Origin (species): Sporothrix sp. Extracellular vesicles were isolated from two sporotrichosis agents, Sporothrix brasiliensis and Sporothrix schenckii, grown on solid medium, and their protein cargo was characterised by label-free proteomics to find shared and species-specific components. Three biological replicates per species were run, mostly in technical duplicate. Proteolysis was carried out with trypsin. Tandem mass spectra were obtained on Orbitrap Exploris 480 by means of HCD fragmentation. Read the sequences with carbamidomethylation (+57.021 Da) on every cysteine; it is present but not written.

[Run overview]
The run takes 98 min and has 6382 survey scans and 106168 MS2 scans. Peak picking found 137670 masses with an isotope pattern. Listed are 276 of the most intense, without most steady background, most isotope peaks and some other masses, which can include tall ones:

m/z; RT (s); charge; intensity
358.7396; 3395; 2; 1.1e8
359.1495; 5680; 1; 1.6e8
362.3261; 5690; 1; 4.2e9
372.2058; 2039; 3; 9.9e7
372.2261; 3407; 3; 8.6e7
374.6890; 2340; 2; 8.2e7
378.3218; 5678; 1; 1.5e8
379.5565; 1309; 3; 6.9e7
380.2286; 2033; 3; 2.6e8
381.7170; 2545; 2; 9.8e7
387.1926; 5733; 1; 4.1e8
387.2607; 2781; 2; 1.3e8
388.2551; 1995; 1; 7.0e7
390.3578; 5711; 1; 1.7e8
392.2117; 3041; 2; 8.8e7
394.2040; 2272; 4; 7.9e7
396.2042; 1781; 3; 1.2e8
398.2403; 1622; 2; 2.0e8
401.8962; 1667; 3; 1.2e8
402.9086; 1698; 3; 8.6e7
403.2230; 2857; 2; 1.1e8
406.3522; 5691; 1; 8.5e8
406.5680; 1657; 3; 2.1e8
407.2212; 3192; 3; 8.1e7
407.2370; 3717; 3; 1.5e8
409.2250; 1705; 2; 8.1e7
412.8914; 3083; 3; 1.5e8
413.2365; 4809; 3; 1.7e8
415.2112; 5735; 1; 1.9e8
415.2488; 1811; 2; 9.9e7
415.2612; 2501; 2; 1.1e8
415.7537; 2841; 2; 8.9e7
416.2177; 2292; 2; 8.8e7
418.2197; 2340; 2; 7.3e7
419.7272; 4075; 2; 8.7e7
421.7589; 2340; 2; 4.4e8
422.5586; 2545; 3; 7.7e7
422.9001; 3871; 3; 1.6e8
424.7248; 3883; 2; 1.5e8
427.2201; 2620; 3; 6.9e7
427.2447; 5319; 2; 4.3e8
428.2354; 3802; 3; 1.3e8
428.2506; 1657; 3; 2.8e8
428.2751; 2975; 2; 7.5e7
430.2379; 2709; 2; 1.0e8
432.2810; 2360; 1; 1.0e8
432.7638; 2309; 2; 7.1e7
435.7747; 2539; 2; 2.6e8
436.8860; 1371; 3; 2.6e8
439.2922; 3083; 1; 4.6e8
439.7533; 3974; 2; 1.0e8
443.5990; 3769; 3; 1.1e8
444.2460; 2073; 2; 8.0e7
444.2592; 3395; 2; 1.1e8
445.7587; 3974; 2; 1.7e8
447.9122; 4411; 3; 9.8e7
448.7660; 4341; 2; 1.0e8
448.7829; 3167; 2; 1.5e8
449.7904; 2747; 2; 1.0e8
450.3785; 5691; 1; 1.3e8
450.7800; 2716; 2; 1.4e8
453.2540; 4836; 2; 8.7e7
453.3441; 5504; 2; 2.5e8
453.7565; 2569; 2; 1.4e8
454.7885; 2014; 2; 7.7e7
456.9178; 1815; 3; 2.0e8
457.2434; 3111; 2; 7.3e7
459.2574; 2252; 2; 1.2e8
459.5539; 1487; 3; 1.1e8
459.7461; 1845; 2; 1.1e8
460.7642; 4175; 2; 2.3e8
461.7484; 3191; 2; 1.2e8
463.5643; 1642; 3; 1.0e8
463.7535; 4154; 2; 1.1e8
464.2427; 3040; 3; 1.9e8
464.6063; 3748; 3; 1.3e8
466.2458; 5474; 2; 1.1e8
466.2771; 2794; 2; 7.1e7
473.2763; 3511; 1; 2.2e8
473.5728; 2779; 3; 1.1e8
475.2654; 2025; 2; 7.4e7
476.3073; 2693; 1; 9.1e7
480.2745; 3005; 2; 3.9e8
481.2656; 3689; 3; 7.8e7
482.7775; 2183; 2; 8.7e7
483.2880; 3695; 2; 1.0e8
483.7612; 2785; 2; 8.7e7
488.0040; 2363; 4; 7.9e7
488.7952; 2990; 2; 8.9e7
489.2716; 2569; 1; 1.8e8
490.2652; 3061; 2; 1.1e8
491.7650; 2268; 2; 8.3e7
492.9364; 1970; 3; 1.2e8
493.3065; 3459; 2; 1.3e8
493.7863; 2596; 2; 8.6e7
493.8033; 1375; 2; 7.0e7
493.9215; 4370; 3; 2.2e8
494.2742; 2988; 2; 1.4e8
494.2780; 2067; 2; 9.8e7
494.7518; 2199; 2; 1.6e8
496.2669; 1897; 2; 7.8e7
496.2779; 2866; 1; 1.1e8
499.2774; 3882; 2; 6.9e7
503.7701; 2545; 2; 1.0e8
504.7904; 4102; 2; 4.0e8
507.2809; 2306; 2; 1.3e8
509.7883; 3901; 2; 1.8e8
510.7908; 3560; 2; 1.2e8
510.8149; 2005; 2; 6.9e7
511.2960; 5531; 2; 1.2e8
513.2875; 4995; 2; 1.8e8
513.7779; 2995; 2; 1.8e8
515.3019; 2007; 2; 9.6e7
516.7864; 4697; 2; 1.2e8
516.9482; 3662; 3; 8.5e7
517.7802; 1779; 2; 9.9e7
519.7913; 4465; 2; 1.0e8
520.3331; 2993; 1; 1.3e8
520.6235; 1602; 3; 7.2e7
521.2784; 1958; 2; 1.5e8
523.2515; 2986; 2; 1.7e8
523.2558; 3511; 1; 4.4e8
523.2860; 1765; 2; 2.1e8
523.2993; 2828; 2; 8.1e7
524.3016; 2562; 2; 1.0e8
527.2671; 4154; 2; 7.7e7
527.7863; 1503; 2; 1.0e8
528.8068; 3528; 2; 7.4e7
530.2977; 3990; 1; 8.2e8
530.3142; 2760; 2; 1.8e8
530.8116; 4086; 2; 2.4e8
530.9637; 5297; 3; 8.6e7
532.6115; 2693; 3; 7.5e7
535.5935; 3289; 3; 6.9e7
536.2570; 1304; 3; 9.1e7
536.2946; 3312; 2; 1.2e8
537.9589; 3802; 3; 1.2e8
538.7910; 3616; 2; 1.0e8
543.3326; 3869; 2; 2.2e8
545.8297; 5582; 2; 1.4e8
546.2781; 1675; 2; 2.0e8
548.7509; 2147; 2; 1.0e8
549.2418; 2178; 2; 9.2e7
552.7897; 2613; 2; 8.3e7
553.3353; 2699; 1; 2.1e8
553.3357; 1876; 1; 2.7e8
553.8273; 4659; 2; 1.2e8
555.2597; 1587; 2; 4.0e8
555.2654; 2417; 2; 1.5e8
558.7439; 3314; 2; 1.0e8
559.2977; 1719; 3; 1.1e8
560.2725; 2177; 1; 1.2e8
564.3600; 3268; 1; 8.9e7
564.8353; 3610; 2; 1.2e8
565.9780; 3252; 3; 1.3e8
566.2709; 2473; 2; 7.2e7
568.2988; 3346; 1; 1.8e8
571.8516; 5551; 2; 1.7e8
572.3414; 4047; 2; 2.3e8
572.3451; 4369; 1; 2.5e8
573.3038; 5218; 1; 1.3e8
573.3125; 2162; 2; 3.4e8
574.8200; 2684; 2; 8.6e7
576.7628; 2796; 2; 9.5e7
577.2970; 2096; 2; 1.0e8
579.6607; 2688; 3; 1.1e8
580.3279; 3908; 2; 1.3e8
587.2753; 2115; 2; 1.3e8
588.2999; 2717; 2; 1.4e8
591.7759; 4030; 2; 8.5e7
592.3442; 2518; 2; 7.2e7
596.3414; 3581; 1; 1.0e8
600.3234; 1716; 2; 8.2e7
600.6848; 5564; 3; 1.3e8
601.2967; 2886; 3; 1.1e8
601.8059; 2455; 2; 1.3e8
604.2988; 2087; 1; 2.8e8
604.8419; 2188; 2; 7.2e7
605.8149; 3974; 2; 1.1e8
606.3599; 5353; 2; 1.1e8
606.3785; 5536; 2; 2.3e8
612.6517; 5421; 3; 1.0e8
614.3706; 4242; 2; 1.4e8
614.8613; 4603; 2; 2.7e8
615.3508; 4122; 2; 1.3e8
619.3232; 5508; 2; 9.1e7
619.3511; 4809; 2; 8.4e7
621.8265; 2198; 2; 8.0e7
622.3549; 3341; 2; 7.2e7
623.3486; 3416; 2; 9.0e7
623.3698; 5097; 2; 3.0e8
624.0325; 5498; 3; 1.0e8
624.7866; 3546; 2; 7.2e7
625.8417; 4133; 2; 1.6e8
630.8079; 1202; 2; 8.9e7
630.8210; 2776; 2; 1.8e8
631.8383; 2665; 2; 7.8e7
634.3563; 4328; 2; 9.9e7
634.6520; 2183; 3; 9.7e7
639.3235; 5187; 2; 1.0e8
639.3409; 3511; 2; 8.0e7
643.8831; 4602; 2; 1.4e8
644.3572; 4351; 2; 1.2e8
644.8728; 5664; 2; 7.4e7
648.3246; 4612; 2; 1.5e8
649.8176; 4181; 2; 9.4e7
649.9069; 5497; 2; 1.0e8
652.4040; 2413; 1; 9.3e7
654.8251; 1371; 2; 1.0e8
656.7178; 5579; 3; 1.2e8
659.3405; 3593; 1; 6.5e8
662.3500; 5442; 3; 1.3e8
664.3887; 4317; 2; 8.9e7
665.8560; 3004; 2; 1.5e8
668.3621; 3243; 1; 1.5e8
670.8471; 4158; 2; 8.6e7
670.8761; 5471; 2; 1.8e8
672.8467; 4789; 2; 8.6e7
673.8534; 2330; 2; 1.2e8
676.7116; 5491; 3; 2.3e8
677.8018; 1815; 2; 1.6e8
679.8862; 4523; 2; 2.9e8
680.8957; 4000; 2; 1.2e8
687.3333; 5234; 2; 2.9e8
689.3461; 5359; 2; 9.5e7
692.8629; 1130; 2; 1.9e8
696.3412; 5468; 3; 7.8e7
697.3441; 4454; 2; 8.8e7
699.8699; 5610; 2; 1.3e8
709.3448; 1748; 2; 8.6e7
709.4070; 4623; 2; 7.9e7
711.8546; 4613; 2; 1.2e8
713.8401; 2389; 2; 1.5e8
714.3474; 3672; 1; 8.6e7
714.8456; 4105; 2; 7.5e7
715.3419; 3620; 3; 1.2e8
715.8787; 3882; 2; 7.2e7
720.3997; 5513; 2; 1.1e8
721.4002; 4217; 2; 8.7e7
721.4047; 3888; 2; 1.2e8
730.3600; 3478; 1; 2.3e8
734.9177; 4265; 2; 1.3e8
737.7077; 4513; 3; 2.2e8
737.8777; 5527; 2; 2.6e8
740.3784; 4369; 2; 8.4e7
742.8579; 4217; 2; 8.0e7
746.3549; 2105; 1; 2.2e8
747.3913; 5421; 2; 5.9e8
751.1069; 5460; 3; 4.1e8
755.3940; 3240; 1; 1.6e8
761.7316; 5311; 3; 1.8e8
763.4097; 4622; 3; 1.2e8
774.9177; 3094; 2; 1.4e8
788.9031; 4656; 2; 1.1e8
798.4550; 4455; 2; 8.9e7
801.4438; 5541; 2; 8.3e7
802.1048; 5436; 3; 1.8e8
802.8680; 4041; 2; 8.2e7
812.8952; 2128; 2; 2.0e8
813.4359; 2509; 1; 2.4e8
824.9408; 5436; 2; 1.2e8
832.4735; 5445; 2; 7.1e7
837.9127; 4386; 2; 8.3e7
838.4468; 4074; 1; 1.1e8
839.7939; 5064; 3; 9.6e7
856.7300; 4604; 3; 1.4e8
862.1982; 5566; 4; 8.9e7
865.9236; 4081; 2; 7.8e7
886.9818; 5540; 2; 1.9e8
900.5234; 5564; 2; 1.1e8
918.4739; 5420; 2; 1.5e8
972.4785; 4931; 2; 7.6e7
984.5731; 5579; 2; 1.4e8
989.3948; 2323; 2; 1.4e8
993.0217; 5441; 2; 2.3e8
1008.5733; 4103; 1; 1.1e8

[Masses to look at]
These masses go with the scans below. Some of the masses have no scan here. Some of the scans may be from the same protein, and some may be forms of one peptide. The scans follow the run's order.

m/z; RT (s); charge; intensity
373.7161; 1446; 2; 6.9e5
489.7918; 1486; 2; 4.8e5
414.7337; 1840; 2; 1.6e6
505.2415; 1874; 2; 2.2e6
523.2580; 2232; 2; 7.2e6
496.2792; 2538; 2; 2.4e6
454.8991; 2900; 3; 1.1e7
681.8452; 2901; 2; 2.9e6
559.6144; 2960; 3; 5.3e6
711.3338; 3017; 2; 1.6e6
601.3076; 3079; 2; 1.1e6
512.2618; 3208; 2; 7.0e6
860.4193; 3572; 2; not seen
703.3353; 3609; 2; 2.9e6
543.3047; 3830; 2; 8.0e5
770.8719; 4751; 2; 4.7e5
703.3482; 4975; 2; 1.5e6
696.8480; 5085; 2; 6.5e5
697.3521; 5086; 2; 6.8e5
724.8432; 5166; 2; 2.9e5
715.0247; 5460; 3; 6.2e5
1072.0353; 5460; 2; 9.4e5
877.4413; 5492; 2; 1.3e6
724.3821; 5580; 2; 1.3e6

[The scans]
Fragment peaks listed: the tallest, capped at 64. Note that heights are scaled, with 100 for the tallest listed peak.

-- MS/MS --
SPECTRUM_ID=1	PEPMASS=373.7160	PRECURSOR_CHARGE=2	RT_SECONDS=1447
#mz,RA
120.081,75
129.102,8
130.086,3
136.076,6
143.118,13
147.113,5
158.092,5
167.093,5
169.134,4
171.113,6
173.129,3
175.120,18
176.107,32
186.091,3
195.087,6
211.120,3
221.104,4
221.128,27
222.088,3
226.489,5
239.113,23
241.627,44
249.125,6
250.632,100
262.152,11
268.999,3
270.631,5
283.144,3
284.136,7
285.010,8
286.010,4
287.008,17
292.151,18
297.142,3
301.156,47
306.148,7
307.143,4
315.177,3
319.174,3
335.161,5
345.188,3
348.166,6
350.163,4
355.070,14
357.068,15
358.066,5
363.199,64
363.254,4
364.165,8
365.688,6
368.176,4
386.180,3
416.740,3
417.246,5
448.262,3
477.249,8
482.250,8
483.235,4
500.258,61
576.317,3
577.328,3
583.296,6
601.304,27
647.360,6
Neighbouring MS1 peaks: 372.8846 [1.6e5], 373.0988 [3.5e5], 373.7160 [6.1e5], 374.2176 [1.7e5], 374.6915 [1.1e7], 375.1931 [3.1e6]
Likeliest peptide: VAVLGCK
Chance of being right: 0.90
Marked peaks: 129.102 [y1-18]; 130.086 [y1-17]; 143.118 [a2]; 147.113 [y1]; 171.113 [b2]; 307.143 [y2]; 364.165 [y3]; 477.249 [y4]; 576.317 [y5]; 647.360 [y6]

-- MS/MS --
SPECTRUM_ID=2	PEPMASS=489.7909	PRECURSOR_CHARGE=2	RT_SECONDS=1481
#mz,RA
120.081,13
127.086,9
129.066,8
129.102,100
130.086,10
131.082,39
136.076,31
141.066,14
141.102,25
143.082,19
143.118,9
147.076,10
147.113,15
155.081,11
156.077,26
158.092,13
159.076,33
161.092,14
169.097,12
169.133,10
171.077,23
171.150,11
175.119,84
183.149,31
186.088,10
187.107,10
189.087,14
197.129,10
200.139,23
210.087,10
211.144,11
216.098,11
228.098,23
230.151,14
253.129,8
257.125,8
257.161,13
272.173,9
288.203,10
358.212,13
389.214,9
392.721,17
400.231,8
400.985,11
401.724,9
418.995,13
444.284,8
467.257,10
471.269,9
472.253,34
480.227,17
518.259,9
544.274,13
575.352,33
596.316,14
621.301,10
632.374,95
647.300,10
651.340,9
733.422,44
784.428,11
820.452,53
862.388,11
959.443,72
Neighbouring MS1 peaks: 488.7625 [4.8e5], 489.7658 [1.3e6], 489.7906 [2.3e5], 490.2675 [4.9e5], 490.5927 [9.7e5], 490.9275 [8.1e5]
Likeliest peptide: KPVIAAVSGH
Chance of being right: 0.35
Other candidates: another sequence or form (0.65)
Marked peaks: 156.077 [y1]

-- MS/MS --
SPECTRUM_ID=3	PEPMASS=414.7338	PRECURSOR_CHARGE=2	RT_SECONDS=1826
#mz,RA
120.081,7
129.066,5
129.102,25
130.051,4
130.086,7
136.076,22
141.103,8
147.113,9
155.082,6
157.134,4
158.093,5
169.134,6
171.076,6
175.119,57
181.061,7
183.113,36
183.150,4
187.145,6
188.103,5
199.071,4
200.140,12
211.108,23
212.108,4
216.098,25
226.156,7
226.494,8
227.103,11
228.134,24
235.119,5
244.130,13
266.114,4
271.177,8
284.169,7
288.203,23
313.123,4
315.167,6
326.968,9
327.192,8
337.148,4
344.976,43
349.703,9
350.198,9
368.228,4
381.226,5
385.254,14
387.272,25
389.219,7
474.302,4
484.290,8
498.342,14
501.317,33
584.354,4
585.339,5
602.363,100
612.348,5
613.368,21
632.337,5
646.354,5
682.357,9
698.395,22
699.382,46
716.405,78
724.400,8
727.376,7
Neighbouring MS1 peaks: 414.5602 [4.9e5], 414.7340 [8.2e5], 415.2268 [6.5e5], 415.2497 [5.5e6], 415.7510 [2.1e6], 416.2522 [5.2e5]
Likeliest peptide: SQDLPLR
Chance of being right: 0.90
Marked peaks: 158.093 [y1-17]; 175.119 [y1]; 188.103 [a2]; 199.071 [b2-17]; 216.098 [b2]; 271.177 [y2-17]; 288.203 [y2]; 368.228 [y3-17]; 385.254 [y3]; 498.342 [y4]; 613.368 [y5]; 724.400 [y6-17]

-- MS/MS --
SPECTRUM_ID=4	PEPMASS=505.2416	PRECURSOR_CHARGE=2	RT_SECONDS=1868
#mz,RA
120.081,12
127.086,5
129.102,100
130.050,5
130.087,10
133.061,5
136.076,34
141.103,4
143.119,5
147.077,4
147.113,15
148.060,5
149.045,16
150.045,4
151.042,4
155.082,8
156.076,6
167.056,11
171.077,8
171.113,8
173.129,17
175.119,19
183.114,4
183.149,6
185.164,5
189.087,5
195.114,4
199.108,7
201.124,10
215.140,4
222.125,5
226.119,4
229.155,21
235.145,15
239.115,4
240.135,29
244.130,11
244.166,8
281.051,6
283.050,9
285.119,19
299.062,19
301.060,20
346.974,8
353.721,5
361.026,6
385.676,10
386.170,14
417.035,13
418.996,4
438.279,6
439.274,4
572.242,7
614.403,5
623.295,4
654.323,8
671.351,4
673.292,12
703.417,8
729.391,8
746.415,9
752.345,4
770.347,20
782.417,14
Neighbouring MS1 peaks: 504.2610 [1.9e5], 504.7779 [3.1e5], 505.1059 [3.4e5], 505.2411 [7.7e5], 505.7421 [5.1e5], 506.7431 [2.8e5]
Likeliest peptide: (pyro)-QKPTWTHE
Chance of being right: 0.99
Marked peaks: 130.050 [y1-18]; 148.060 [y1]; 222.125 [b2-18]; 240.135 [b2]; 285.119 [y2]; 385.676 [y6(2+)]; 386.170 [y3]; 572.242 [y4]; 673.292 [y5]; 752.345 [y6-18]; 770.347 [y6]

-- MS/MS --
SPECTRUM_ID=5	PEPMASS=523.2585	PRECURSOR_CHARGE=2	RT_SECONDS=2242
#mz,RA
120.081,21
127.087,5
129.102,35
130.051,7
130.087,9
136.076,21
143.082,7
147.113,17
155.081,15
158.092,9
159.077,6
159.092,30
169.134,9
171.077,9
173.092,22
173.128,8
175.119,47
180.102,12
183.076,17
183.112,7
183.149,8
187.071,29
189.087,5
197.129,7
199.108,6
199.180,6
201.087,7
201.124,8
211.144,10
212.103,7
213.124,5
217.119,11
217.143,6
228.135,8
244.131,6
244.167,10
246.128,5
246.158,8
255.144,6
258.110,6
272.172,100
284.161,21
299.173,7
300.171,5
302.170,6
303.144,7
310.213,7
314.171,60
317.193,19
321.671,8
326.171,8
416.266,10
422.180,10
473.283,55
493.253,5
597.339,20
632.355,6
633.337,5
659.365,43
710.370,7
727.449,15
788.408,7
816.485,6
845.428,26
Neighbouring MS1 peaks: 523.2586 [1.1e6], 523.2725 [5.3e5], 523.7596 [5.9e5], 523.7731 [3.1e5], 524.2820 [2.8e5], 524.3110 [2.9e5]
Likeliest peptide: EAGQ(deam)WGVAAR
Chance of being right: 0.99
Marked peaks: 158.092 [y1-17]; 159.092 [W immonium]; 173.092 [a2]; 175.119 [y1]; 183.076 [b2-18]; 201.087 [b2]; 228.135 [internal GVA]; 246.158 [y2]; 258.110 [b3]; 299.173 [internal GVAA]; 300.171 [y3-17]; 317.193 [y3]; 321.671 [y6-17(2+)]; 416.266 [y4]; 473.283 [y5]; 659.365 [y6]; 788.408 [y7]; 845.428 [y8]

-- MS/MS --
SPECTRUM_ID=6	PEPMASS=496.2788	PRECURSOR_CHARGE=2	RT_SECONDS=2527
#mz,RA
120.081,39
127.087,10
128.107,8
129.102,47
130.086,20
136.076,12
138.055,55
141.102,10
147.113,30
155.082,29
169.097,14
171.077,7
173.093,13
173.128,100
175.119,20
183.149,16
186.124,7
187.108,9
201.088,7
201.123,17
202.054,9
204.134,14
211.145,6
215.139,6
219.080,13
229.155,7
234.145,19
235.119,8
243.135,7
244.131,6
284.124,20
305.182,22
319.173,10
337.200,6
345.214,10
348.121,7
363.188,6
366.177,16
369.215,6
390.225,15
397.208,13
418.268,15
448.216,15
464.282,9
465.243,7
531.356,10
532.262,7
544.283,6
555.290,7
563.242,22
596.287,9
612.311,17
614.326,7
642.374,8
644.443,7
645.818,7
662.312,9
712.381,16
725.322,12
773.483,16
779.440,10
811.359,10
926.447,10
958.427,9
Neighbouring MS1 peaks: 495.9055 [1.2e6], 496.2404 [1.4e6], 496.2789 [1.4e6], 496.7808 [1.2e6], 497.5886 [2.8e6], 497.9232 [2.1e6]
Likeliest peptide: AM(ox)ELILTGK
Chance of being right: 0.99
Marked peaks: 129.102 [y1-18]; 130.086 [y1-17]; 147.113 [y1]; 155.082 [b2-64]; 186.124 [y2-18]; 187.108 [y2-17]; 201.123 [y4-17(2+)]; 204.134 [y2]; 219.080 [b2]; 284.124 [b3-64]; 305.182 [y3]; 348.121 [b3]; 397.208 [b4-64]; 418.268 [y4]; 464.282 [p-64(2+)]; 531.356 [y5]; 644.443 [y6]; 773.483 [y7]

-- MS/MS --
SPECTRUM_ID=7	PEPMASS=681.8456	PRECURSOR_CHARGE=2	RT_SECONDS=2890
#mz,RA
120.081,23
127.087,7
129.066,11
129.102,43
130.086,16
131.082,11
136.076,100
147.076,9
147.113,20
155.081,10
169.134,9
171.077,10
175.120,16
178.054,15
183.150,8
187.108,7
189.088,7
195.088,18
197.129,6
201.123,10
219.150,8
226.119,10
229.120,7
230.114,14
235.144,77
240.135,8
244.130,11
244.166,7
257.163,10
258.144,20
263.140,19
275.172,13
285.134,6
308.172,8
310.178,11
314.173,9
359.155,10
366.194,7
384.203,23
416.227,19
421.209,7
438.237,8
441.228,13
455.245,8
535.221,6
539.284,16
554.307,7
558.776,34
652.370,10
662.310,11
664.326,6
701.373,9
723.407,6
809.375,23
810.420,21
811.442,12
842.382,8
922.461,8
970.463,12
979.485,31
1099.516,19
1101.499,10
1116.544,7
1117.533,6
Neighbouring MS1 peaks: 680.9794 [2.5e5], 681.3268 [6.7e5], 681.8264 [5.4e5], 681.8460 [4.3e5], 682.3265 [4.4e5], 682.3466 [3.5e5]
Likeliest peptide: VFHGIFGSQDQK
Chance of being right: 0.99
Marked peaks: 120.081 [F immonium]; 129.102 [y1-18]; 130.086 [y1-17]; 147.113 [y1]; 219.150 [a2]; 258.144 [y2-17]; 275.172 [y2]; 308.172 [internal HGI]; 366.194 [b3-18]; 384.203 [b3]; 441.228 [b4]; 554.307 [b5]; 558.776 [y10(2+)]; 662.310 [y6]; 701.373 [b6]; 809.375 [y7]; 922.461 [y8]; 979.485 [y9]; 1099.516 [y10-17]; 1116.544 [y10]
Apparently also in the isolation window: YVECSALTQYK/2 at m/z 681.33, with 263.140 [b2]; 310.178 [y2]; 438.237 [y3]; 539.284 [y4]; 652.370 [y5]; 723.407 [y6]; 970.463 [y8]

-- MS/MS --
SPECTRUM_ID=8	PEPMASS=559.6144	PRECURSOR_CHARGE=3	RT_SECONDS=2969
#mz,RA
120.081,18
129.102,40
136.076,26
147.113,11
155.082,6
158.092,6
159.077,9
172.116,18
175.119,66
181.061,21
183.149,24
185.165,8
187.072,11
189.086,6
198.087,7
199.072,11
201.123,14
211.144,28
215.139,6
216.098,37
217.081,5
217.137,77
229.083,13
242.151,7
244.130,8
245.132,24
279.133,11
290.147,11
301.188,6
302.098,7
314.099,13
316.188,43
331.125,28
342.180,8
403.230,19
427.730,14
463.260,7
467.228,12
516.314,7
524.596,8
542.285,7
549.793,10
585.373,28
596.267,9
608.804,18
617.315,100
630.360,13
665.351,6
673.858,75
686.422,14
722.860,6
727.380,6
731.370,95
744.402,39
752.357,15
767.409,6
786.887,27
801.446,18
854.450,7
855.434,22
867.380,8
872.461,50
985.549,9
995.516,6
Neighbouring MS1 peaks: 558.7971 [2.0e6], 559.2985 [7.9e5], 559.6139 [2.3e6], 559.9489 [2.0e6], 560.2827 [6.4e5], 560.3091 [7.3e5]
Likeliest peptide: SQDLPLRDGVEYER
Chance of being right: 0.99
Marked peaks: 136.076 [Y immonium]; 158.092 [y1-17]; 175.119 [y1]; 183.149 [internal LP-28]; 198.087 [b2-18]; 199.072 [b2-17]; 211.144 [internal LP]; 216.098 [b2]; 314.099 [b3-17]; 331.125 [b3]; 467.228 [y3]; 596.267 [y4]; 608.804 [y10-17(2+)]; 617.315 [y10(2+)]; 673.858 [y11(2+)]; 722.860 [y12-17(2+)]; 731.370 [y12(2+)]; 752.357 [y6]; 786.887 [y13-17(2+)]; 867.380 [y7]

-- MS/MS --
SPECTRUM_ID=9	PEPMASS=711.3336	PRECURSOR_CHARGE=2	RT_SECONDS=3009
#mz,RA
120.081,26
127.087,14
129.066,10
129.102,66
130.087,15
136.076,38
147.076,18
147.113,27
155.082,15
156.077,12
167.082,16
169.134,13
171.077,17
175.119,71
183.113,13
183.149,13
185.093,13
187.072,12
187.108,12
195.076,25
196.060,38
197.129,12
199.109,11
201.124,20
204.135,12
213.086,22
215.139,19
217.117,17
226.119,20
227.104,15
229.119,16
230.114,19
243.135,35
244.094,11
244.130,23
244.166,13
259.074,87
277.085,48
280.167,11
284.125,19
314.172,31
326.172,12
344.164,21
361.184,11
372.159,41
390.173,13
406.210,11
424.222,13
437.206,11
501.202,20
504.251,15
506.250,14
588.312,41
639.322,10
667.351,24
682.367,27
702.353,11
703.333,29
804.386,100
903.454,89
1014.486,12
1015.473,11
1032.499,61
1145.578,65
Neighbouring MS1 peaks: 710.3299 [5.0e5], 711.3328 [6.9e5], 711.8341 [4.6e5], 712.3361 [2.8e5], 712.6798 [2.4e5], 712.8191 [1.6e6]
Likeliest peptide: EM(ox)LEVTDNLADR
Chance of being right: 0.99
Marked peaks: 175.119 [y1]; 183.113 [internal VT-18]; 187.072 [internal AD]; 201.124 [internal VT]; 213.086 [b2-64]; 215.139 [internal LE-28]; 229.119 [internal EV]; 243.135 [internal LE]; 259.074 [b2-18]; 277.085 [b2]; 326.172 [b3-64]; 361.184 [y3]; 372.159 [b3-18]; 390.173 [b3]; 501.202 [b4-18]; 588.312 [y5]; 703.333 [y6]; 804.386 [y7]; 903.454 [y8]; 1014.486 [y9-18]; 1015.473 [y9-17]; 1032.499 [y9]; 1145.578 [y10]

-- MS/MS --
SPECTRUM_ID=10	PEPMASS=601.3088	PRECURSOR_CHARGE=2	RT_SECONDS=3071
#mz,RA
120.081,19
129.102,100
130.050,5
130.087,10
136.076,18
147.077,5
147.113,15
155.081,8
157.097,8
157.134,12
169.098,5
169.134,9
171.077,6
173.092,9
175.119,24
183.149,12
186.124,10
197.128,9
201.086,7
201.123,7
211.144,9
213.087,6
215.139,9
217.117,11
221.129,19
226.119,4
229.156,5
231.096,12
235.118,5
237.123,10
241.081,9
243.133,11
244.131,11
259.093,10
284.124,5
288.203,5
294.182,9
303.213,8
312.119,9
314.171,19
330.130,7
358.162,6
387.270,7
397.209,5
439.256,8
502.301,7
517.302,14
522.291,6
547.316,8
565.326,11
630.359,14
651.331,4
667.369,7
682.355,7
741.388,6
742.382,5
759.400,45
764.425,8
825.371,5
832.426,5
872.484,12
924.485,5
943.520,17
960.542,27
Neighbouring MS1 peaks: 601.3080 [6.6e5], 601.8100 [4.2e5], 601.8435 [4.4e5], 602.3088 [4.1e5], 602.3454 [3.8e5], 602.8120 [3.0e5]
Likeliest peptide: EEAIEQDVLR
Chance of being right: 0.99
Marked peaks: 175.119 [y1]; 231.096 [a2]; 241.081 [b2-18]; 259.093 [b2]; 288.203 [y2]; 312.119 [b3-18]; 314.171 [internal EAI]; 330.130 [b3]; 387.270 [y3]; 502.301 [y4]; 630.359 [y5]; 741.388 [y6-18]; 759.400 [y6]; 872.484 [y7]; 943.520 [y8]

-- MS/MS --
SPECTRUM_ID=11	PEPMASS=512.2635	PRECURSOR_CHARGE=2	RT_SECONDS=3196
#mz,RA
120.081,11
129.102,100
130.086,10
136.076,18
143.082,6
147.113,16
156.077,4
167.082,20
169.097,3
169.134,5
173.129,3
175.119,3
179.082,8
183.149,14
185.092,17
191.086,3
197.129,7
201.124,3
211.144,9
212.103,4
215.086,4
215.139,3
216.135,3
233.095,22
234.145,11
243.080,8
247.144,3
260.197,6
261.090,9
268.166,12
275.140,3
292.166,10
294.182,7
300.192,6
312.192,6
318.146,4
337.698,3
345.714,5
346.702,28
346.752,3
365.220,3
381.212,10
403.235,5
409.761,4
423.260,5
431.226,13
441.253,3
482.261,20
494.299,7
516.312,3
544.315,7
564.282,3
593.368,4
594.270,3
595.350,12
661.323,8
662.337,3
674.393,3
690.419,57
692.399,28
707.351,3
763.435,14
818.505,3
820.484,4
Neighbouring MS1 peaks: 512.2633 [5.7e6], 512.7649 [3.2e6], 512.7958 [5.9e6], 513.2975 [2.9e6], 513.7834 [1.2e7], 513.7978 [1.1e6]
Likeliest peptide: EMAPLTFSK
Chance of being right: 0.99
Marked peaks: 120.081 [F immonium]; 129.102 [y1-18]; 130.086 [y1-17]; 147.113 [y1]; 216.135 [y2-18]; 233.095 [a2]; 234.145 [y2]; 243.080 [b2-18]; 261.090 [b2]; 294.182 [internal PLT-18]; 312.192 [internal PLT]; 337.698 [y6-18(2+)]; 346.702 [y6(2+)]; 381.212 [y3]; 482.261 [y4]; 595.350 [y5]; 674.393 [y6-18]; 692.399 [y6]; 763.435 [y7]

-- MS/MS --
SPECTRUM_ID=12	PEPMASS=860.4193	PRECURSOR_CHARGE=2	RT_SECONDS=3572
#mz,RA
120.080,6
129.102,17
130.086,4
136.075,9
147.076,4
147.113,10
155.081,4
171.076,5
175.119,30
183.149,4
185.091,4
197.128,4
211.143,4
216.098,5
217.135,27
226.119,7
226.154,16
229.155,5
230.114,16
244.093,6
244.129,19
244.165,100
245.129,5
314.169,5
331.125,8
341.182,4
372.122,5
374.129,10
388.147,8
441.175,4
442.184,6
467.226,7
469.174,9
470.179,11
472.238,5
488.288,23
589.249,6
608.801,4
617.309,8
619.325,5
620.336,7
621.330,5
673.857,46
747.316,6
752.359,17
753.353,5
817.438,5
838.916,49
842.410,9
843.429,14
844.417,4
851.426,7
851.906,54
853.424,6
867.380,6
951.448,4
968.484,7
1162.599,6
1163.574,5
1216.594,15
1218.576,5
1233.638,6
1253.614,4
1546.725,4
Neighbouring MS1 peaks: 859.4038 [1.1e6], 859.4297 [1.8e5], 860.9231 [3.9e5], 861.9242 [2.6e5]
Likeliest peptide: (carb)-SQDLPLRDGVEYER
Chance of being right: 0.30
Other candidates: another sequence or form (0.70)
Marked peaks: 136.075 [Y immonium]; 175.119 [y1]; 374.129 [b3]; 467.226 [y3]; 608.801 [y10-17(2+)]; 617.309 [y10(2+)]; 673.857 [y11(2+)]; 752.359 [y6]; 851.426 [p-18(2+)]; 851.906 [p-17(2+)]; 867.380 [y7]; 951.448 [b8-17]; 968.484 [b8]; 1216.594 [y10-17]; 1233.638 [y10]; 1253.614 [b11]

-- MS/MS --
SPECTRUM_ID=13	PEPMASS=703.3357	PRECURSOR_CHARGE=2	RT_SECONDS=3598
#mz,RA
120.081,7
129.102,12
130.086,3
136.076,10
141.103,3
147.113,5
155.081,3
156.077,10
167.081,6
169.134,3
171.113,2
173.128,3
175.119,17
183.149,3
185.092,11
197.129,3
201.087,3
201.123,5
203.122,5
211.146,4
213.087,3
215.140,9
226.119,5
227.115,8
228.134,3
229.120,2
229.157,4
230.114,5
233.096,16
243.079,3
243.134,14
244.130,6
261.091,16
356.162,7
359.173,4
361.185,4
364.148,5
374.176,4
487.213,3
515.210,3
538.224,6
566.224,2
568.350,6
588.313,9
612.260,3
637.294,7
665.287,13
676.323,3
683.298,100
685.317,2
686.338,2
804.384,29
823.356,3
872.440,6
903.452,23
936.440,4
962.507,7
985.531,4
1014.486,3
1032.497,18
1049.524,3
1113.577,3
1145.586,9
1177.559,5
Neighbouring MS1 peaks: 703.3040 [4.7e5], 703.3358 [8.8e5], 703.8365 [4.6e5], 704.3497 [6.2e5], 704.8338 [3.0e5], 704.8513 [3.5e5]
Relative to scan 9, this peptide measures about 16.00 Da lighter. The peaks in common include scan 9's y1, y3, y5, y7, y8, y9 and y10. Moved by the same mass: scan 9's b2 to 261.091, b3 to 374.176.
Likeliest peptide: EMLEVTDNLADR
Chance of being right: 0.99
Marked peaks: 175.119 [y1]; 233.096 [a2]; 243.079 [b2-18]; 261.091 [b2]; 356.162 [b3-18]; 361.185 [y3]; 374.176 [b3]; 588.313 [y5]; 685.317 [b6-18]; 804.384 [y7]; 903.452 [y8]; 1014.486 [y9-18]; 1032.497 [y9]; 1145.586 [y10]

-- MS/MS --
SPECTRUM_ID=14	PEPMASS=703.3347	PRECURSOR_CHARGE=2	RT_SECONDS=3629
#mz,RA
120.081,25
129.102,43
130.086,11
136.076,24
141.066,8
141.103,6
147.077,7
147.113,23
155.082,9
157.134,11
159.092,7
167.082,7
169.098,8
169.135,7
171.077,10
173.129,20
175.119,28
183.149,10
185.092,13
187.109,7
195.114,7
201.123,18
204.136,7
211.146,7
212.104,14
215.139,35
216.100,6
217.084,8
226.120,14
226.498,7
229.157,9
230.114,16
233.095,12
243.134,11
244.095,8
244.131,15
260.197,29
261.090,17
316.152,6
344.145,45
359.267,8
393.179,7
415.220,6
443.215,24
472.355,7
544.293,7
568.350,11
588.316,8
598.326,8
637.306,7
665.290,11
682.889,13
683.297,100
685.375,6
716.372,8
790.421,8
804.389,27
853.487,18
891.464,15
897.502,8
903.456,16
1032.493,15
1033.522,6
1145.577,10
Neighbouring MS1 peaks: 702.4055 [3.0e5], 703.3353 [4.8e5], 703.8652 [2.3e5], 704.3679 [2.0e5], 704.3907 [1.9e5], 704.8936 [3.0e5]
The same precursor as scan 13. Shared peaks include scan 13's b2, y1, y5, y7, y8, y9 and y10.
Likeliest peptide: EMLEVTDNLADR
Chance of being right: 0.90
Marked peaks: 175.119 [y1]; 233.095 [a2]; 261.090 [b2]; 588.316 [y5]; 804.389 [y7]; 903.456 [y8]; 1032.493 [y9]; 1145.577 [y10]

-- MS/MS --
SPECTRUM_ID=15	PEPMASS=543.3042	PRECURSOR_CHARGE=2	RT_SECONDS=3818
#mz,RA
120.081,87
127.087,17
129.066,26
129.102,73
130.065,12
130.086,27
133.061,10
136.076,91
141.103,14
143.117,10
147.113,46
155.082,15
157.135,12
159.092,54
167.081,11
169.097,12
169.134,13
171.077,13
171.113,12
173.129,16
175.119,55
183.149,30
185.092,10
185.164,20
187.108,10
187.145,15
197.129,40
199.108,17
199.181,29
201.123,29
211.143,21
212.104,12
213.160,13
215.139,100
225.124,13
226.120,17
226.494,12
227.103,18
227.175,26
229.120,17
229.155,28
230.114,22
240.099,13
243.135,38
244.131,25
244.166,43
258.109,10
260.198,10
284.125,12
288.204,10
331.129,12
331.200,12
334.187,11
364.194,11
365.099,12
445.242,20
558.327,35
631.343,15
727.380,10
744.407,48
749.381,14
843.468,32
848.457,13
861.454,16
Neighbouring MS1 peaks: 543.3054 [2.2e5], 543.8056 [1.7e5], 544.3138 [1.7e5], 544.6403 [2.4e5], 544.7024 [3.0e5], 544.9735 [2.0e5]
Likeliest peptide: EIVWLNSPK
Chance of being right: 0.99
Marked peaks: 129.102 [y1-18]; 130.086 [y1-17]; 147.113 [y1]; 159.092 [W immonium]; 215.139 [a2]; 225.124 [b2-18]; 243.135 [b2]; 244.166 [y2]; 331.200 [y3]; 364.194 [y6-17(2+)]; 445.242 [y4]; 558.327 [y5]; 727.380 [y6-17]; 744.407 [y6]; 843.468 [y7]

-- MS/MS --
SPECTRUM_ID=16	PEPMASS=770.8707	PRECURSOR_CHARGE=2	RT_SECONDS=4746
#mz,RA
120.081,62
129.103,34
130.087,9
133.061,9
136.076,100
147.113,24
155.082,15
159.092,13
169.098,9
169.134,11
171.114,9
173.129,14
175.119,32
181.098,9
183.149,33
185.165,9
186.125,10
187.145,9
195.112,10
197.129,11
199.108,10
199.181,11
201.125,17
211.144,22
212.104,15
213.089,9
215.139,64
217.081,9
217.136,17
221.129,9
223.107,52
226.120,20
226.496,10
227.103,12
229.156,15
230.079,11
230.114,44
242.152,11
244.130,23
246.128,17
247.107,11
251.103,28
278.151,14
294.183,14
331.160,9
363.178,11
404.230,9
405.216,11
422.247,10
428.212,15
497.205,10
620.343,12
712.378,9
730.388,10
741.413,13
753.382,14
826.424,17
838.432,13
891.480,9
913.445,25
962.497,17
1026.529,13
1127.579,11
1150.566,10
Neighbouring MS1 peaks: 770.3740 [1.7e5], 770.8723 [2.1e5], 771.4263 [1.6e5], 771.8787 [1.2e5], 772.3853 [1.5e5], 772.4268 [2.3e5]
Likeliest peptide: SYYTLSASM(ox)VQFK
Chance of being right: 0.99
Marked peaks: 120.081 [F immonium]; 129.103 [y1-18]; 130.087 [y1-17]; 136.076 [Y immonium]; 147.113 [y1]; 223.107 [a2]; 251.103 [b2]; 294.183 [y2]; 404.230 [y3-18]; 405.216 [y3-17]; 422.247 [y3]; 497.205 [b4-18]; 826.424 [y7]; 913.445 [y8]; 1026.529 [y9]; 1127.579 [y10]

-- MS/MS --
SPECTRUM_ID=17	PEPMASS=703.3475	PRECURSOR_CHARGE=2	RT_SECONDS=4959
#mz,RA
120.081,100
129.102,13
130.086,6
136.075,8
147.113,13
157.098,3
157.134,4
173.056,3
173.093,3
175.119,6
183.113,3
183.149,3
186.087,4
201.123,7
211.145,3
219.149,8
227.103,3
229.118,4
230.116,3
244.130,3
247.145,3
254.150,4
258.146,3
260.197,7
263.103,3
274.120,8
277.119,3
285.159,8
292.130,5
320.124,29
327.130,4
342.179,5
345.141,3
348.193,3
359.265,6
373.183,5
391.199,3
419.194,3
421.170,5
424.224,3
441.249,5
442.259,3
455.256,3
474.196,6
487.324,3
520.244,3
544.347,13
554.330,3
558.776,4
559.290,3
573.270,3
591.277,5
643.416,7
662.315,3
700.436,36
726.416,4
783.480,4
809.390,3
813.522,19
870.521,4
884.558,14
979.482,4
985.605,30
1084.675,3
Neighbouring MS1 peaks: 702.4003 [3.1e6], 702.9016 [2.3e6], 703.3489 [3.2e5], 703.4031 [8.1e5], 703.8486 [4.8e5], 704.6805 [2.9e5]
Likeliest peptide: (carb)-VFHGIFGSQDQK
Chance of being right: 0.35
Other candidates: another sequence or form (0.65)
Marked peaks: 120.081 [F immonium]; 129.102 [y1-18]; 130.086 [y1-17]; 147.113 [y1]; 258.146 [y2-17]; 274.120 [internal FGS-18]; 292.130 [internal FGS]; 558.776 [y10(2+)]; 662.315 [y6]; 809.390 [y7]; 979.482 [y9]

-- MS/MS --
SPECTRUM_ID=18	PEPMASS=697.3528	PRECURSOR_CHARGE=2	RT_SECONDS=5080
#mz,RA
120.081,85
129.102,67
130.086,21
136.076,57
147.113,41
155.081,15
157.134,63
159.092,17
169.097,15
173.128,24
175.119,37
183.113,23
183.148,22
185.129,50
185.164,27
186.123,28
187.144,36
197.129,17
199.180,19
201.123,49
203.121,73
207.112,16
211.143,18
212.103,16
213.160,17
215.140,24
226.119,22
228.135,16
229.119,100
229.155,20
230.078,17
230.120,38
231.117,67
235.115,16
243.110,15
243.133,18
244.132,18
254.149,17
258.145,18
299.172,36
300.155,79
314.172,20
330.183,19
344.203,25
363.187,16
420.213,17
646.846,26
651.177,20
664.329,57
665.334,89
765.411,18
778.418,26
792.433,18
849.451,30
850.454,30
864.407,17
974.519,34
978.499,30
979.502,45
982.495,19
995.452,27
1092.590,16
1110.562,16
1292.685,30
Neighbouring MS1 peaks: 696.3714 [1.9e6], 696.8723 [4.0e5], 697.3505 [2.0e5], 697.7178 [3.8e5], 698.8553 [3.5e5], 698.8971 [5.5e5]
Likeliest peptide: ALNVMDIAMATDK selected as M+1
Chance of being right: 0.80
Other candidates: another sequence or form (0.20)
Marked peaks: 129.102 [y1-18]; 130.086 [y1-17]; 147.113 [y1]; 157.134 [a2]; 185.129 [b2]; 244.132 [y2-18]; 299.172 [b3]; 363.187 [y3]; 864.407 [y8]; 995.452 [y9]

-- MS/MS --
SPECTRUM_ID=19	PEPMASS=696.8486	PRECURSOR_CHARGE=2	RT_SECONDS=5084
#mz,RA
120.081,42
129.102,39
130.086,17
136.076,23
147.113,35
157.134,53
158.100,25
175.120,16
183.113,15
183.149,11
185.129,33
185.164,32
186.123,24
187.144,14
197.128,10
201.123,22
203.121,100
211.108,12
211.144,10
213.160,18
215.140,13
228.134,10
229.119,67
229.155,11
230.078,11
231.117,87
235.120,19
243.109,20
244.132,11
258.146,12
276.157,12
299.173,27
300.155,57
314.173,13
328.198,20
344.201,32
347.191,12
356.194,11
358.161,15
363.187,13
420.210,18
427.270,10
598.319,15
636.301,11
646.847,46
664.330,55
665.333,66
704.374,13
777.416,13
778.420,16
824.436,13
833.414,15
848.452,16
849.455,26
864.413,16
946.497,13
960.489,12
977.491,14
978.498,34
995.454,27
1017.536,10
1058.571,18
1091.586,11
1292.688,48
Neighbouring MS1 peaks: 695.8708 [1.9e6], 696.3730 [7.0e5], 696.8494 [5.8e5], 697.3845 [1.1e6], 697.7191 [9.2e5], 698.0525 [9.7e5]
Likeliest peptide: ALNVMDIAMATDK
Chance of being right: 0.99
Marked peaks: 129.102 [y1-18]; 130.086 [y1-17]; 147.113 [y1]; 157.134 [a2]; 185.129 [b2]; 244.132 [y2-18]; 299.173 [b3]; 363.187 [y3]; 636.301 [y6]; 864.413 [y8]; 995.454 [y9]
Apparently also in the isolation window: MVLVGAGGIPHEQLVELAEK/3 at m/z 697.38, with 231.117 [b2]; 276.157 [y2]; 344.201 [b3]; 347.191 [y3]; 1058.571 [y9]; 1292.688 [y11]

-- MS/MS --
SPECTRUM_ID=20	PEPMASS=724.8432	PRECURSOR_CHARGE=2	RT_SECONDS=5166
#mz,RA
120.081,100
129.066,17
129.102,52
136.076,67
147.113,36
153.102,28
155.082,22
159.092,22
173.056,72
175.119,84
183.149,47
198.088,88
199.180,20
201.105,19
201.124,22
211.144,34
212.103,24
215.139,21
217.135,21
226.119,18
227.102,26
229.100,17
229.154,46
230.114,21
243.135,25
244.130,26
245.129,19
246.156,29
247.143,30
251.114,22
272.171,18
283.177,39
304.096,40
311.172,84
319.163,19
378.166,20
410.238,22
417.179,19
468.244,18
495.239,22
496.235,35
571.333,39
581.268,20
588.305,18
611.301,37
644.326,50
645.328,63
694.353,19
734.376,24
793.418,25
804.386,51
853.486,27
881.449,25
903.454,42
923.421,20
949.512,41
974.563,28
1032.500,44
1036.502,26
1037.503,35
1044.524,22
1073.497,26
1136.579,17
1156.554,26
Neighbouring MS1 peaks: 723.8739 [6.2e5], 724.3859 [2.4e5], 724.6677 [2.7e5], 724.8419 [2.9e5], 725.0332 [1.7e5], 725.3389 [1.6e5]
Compared with scan 13, the neutral mass is about 43.02 Da heavier. Shared peaks include scan 13's y1, y5, y7, y8 and y9.
Likeliest peptide: (carb)-EMLEVTDNLADR
Chance of being right: 0.90
Marked peaks: 173.056 [b1]; 175.119 [y1]; 304.096 [b2]; 417.179 [b3]; 588.305 [y5]; 804.386 [y7]; 903.454 [y8]; 1032.500 [y9]

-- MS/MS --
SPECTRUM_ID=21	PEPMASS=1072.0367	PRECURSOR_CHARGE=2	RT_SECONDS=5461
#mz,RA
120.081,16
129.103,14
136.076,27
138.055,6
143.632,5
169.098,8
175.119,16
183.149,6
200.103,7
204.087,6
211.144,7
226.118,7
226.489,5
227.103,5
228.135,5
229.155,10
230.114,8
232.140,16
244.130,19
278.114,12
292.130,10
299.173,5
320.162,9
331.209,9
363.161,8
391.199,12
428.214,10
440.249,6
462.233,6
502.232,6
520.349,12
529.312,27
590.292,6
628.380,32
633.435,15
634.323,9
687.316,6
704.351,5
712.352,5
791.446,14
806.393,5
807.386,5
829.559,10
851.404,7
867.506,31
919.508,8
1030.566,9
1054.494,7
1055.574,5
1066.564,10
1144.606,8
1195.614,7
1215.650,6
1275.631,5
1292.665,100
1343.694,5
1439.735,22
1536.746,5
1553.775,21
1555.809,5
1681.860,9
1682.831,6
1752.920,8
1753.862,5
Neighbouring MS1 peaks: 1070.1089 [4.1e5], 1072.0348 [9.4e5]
Likeliest peptide: VGYAAQNFPEFQYPSIVGR
Chance of being right: 0.99
Marked peaks: 120.081 [F immonium]; 129.103 [a2]; 136.076 [Y immonium]; 175.119 [y1]; 200.103 [internal AQ]; 227.103 [internal PE]; 232.140 [y2]; 292.130 [internal QY]; 320.162 [b3]; 331.209 [y3]; 391.199 [b4]; 462.233 [b5]; 502.232 [internal PEFQ]; 590.292 [b6]; 628.380 [y6]; 687.316 [b7-17]; 791.446 [y7]; 851.404 [b8]; 919.508 [y8]; 1066.564 [y9]; 1195.614 [y10]; 1275.631 [y11-17]; 1292.665 [y11]; 1439.735 [y12]; 1536.746 [y13-17]; 1553.775 [y13]

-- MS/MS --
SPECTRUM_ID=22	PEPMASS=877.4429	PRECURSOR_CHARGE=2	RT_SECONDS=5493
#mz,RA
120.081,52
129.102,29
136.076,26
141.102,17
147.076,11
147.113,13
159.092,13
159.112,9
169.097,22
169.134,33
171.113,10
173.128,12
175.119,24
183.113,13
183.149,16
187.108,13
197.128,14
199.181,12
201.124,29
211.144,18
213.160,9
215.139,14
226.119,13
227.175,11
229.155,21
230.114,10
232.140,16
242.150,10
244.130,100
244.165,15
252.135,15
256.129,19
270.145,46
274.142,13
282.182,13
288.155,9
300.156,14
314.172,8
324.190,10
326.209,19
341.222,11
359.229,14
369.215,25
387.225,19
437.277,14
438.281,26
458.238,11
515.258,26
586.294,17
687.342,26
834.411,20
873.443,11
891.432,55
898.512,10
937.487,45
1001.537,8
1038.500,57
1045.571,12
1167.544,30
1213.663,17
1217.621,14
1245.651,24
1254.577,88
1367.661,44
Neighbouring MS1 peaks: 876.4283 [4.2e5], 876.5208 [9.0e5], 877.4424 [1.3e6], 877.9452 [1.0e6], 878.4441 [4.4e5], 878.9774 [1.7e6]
Likeliest peptide: ISSVLSEFGFTAGPEGR
Chance of being right: 0.99
Marked peaks: 120.081 [F immonium]; 159.112 [internal SV-28]; 169.097 [internal SV-18]; 173.128 [a2]; 175.119 [y1]; 183.113 [b2-18]; 187.108 [internal SV]; 201.124 [b2]; 213.160 [internal VL]; 226.119 [internal AGP]; 230.114 [internal TAG]; 232.140 [y2]; 256.129 [internal SSV-18]; 270.145 [b3-18]; 274.142 [internal SSV]; 288.155 [b3]; 359.229 [a4]; 369.215 [b4-18]; 387.225 [b4]; 458.238 [y4]; 515.258 [y5]; 586.294 [y6]; 687.342 [y7]; 834.411 [y8]; 891.432 [y9]; 1038.500 [y10]; 1167.544 [y11]; 1254.577 [y12]; 1367.661 [y13]

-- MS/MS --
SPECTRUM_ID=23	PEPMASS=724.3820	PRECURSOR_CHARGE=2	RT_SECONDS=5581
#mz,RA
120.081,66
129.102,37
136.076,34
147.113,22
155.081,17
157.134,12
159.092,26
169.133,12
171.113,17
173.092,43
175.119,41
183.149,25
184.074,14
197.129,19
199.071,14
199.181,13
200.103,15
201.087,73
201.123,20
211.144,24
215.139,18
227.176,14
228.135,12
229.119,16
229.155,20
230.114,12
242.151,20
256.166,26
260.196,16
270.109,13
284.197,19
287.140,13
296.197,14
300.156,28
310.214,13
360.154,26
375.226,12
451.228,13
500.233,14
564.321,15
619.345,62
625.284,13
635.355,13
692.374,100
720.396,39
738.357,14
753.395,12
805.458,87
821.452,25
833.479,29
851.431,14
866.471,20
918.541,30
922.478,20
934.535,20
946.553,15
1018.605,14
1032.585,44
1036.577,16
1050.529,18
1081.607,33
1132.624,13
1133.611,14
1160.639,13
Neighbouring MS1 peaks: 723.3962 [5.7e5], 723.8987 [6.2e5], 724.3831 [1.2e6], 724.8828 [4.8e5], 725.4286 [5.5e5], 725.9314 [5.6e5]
Likeliest peptide: ESAQNLLGALFER
Chance of being right: 0.99
Marked peaks: 120.081 [F immonium]; 175.119 [y1]; 199.071 [b2-18]; 242.151 [internal LGA]; 270.109 [b3-18]; 284.197 [internal LLG]; 451.228 [y3]; 635.355 [y5]; 692.374 [y6]; 805.458 [y7]; 918.541 [y8]; 1032.585 [y9]; 1160.639 [y10]

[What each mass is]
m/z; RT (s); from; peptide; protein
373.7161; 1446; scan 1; VAVLGCK; Enoyl-CoA hydratase (A0ABP0AQF3)
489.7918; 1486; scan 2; KPVIAAVSGH (only a guess); Enoyl-CoA hydratase (A0ABP0AQF3), if the peptide is right
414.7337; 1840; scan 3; SQDLPLR; Enoyl-CoA hydratase (A0ABP0AQF3)
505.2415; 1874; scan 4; (pyro)-QKPTWTHE; Enoyl-CoA hydratase (A0ABP0AQF3)
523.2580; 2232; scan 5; EAGQ(deam)WGVAAR; Enoyl-CoA hydratase (A0ABP0AQF3)
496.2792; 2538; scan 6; AM(ox)ELILTGK; Enoyl-CoA hydratase (A0ABP0AQF3)
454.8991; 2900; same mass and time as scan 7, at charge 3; VFHGIFGSQDQK; Enoyl-CoA hydratase (A0ABP0AQF3)
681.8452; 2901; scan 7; VFHGIFGSQDQK; Enoyl-CoA hydratase (A0ABP0AQF3)
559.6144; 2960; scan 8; SQDLPLRDGVEYER; Enoyl-CoA hydratase (A0ABP0AQF3)
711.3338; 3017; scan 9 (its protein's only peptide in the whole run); EM(ox)LEVTDNLADR; t-SNARE coiled-coil homology domain-containing protein (A0ABP0BQI6) (rests on one peptide)
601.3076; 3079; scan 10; EEAIEQDVLR; NEW1
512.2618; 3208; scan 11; EMAPLTFSK; Enoyl-CoA hydratase (A0ABP0AQF3)
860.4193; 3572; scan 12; (carb)-SQDLPLRDGVEYER (only a guess); Enoyl-CoA hydratase (A0ABP0AQF3), if the peptide is right
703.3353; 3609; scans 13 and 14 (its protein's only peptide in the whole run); EMLEVTDNLADR; t-SNARE coiled-coil homology domain-containing protein (A0ABP0BQI6) (rests on one peptide)
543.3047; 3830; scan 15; EIVWLNSPK; NEW1
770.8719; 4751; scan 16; SYYTLSASM(ox)VQFK; NEW1
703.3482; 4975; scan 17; (carb)-VFHGIFGSQDQK (only a guess); Enoyl-CoA hydratase (A0ABP0AQF3), if the peptide is right
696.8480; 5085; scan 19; ALNVMDIAMATDK; NEW1
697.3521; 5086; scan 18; ALNVMDIAMATDK selected as M+1 (uncertain); NEW1, if the peptide is right
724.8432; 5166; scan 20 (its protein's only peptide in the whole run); (carb)-EMLEVTDNLADR; t-SNARE coiled-coil homology domain-containing protein (A0ABP0BQI6) (rests on one peptide)
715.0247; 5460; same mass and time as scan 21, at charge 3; VGYAAQNFPEFQYPSIVGR; ARP2
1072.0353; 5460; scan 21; VGYAAQNFPEFQYPSIVGR; ARP2
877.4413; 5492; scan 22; ISSVLSEFGFTAGPEGR; NEW1
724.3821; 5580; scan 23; ESAQNLLGALFER; NEW1

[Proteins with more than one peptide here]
- Scans 1, 3, 4, 5, 6, 7, 8 and 11: 8 peptides of Enoyl-CoA hydratase (SEUCBS140593_000515, A0ABP0AQF3, Sporothrix eucalyptigena). These scans cover residues 103-111, 190-198, 204-213, 238-244, 250-263, 265-276 and 286-293 of its 293 residues. Scans 2, 12 and 17 may belong here too.
- Scans 10, 15, 16, 19, 22 and 23: 6 peptides of [NU+] prion formation protein 1 (NEW1, A0ABP0C1M1, Sporothrix eucalyptigena). These scans cover residues 98-110, 209-218, 374-386, 589-605, 708-720 and 1117-1125 of its 1138 residues. Scan 18 may belong here too.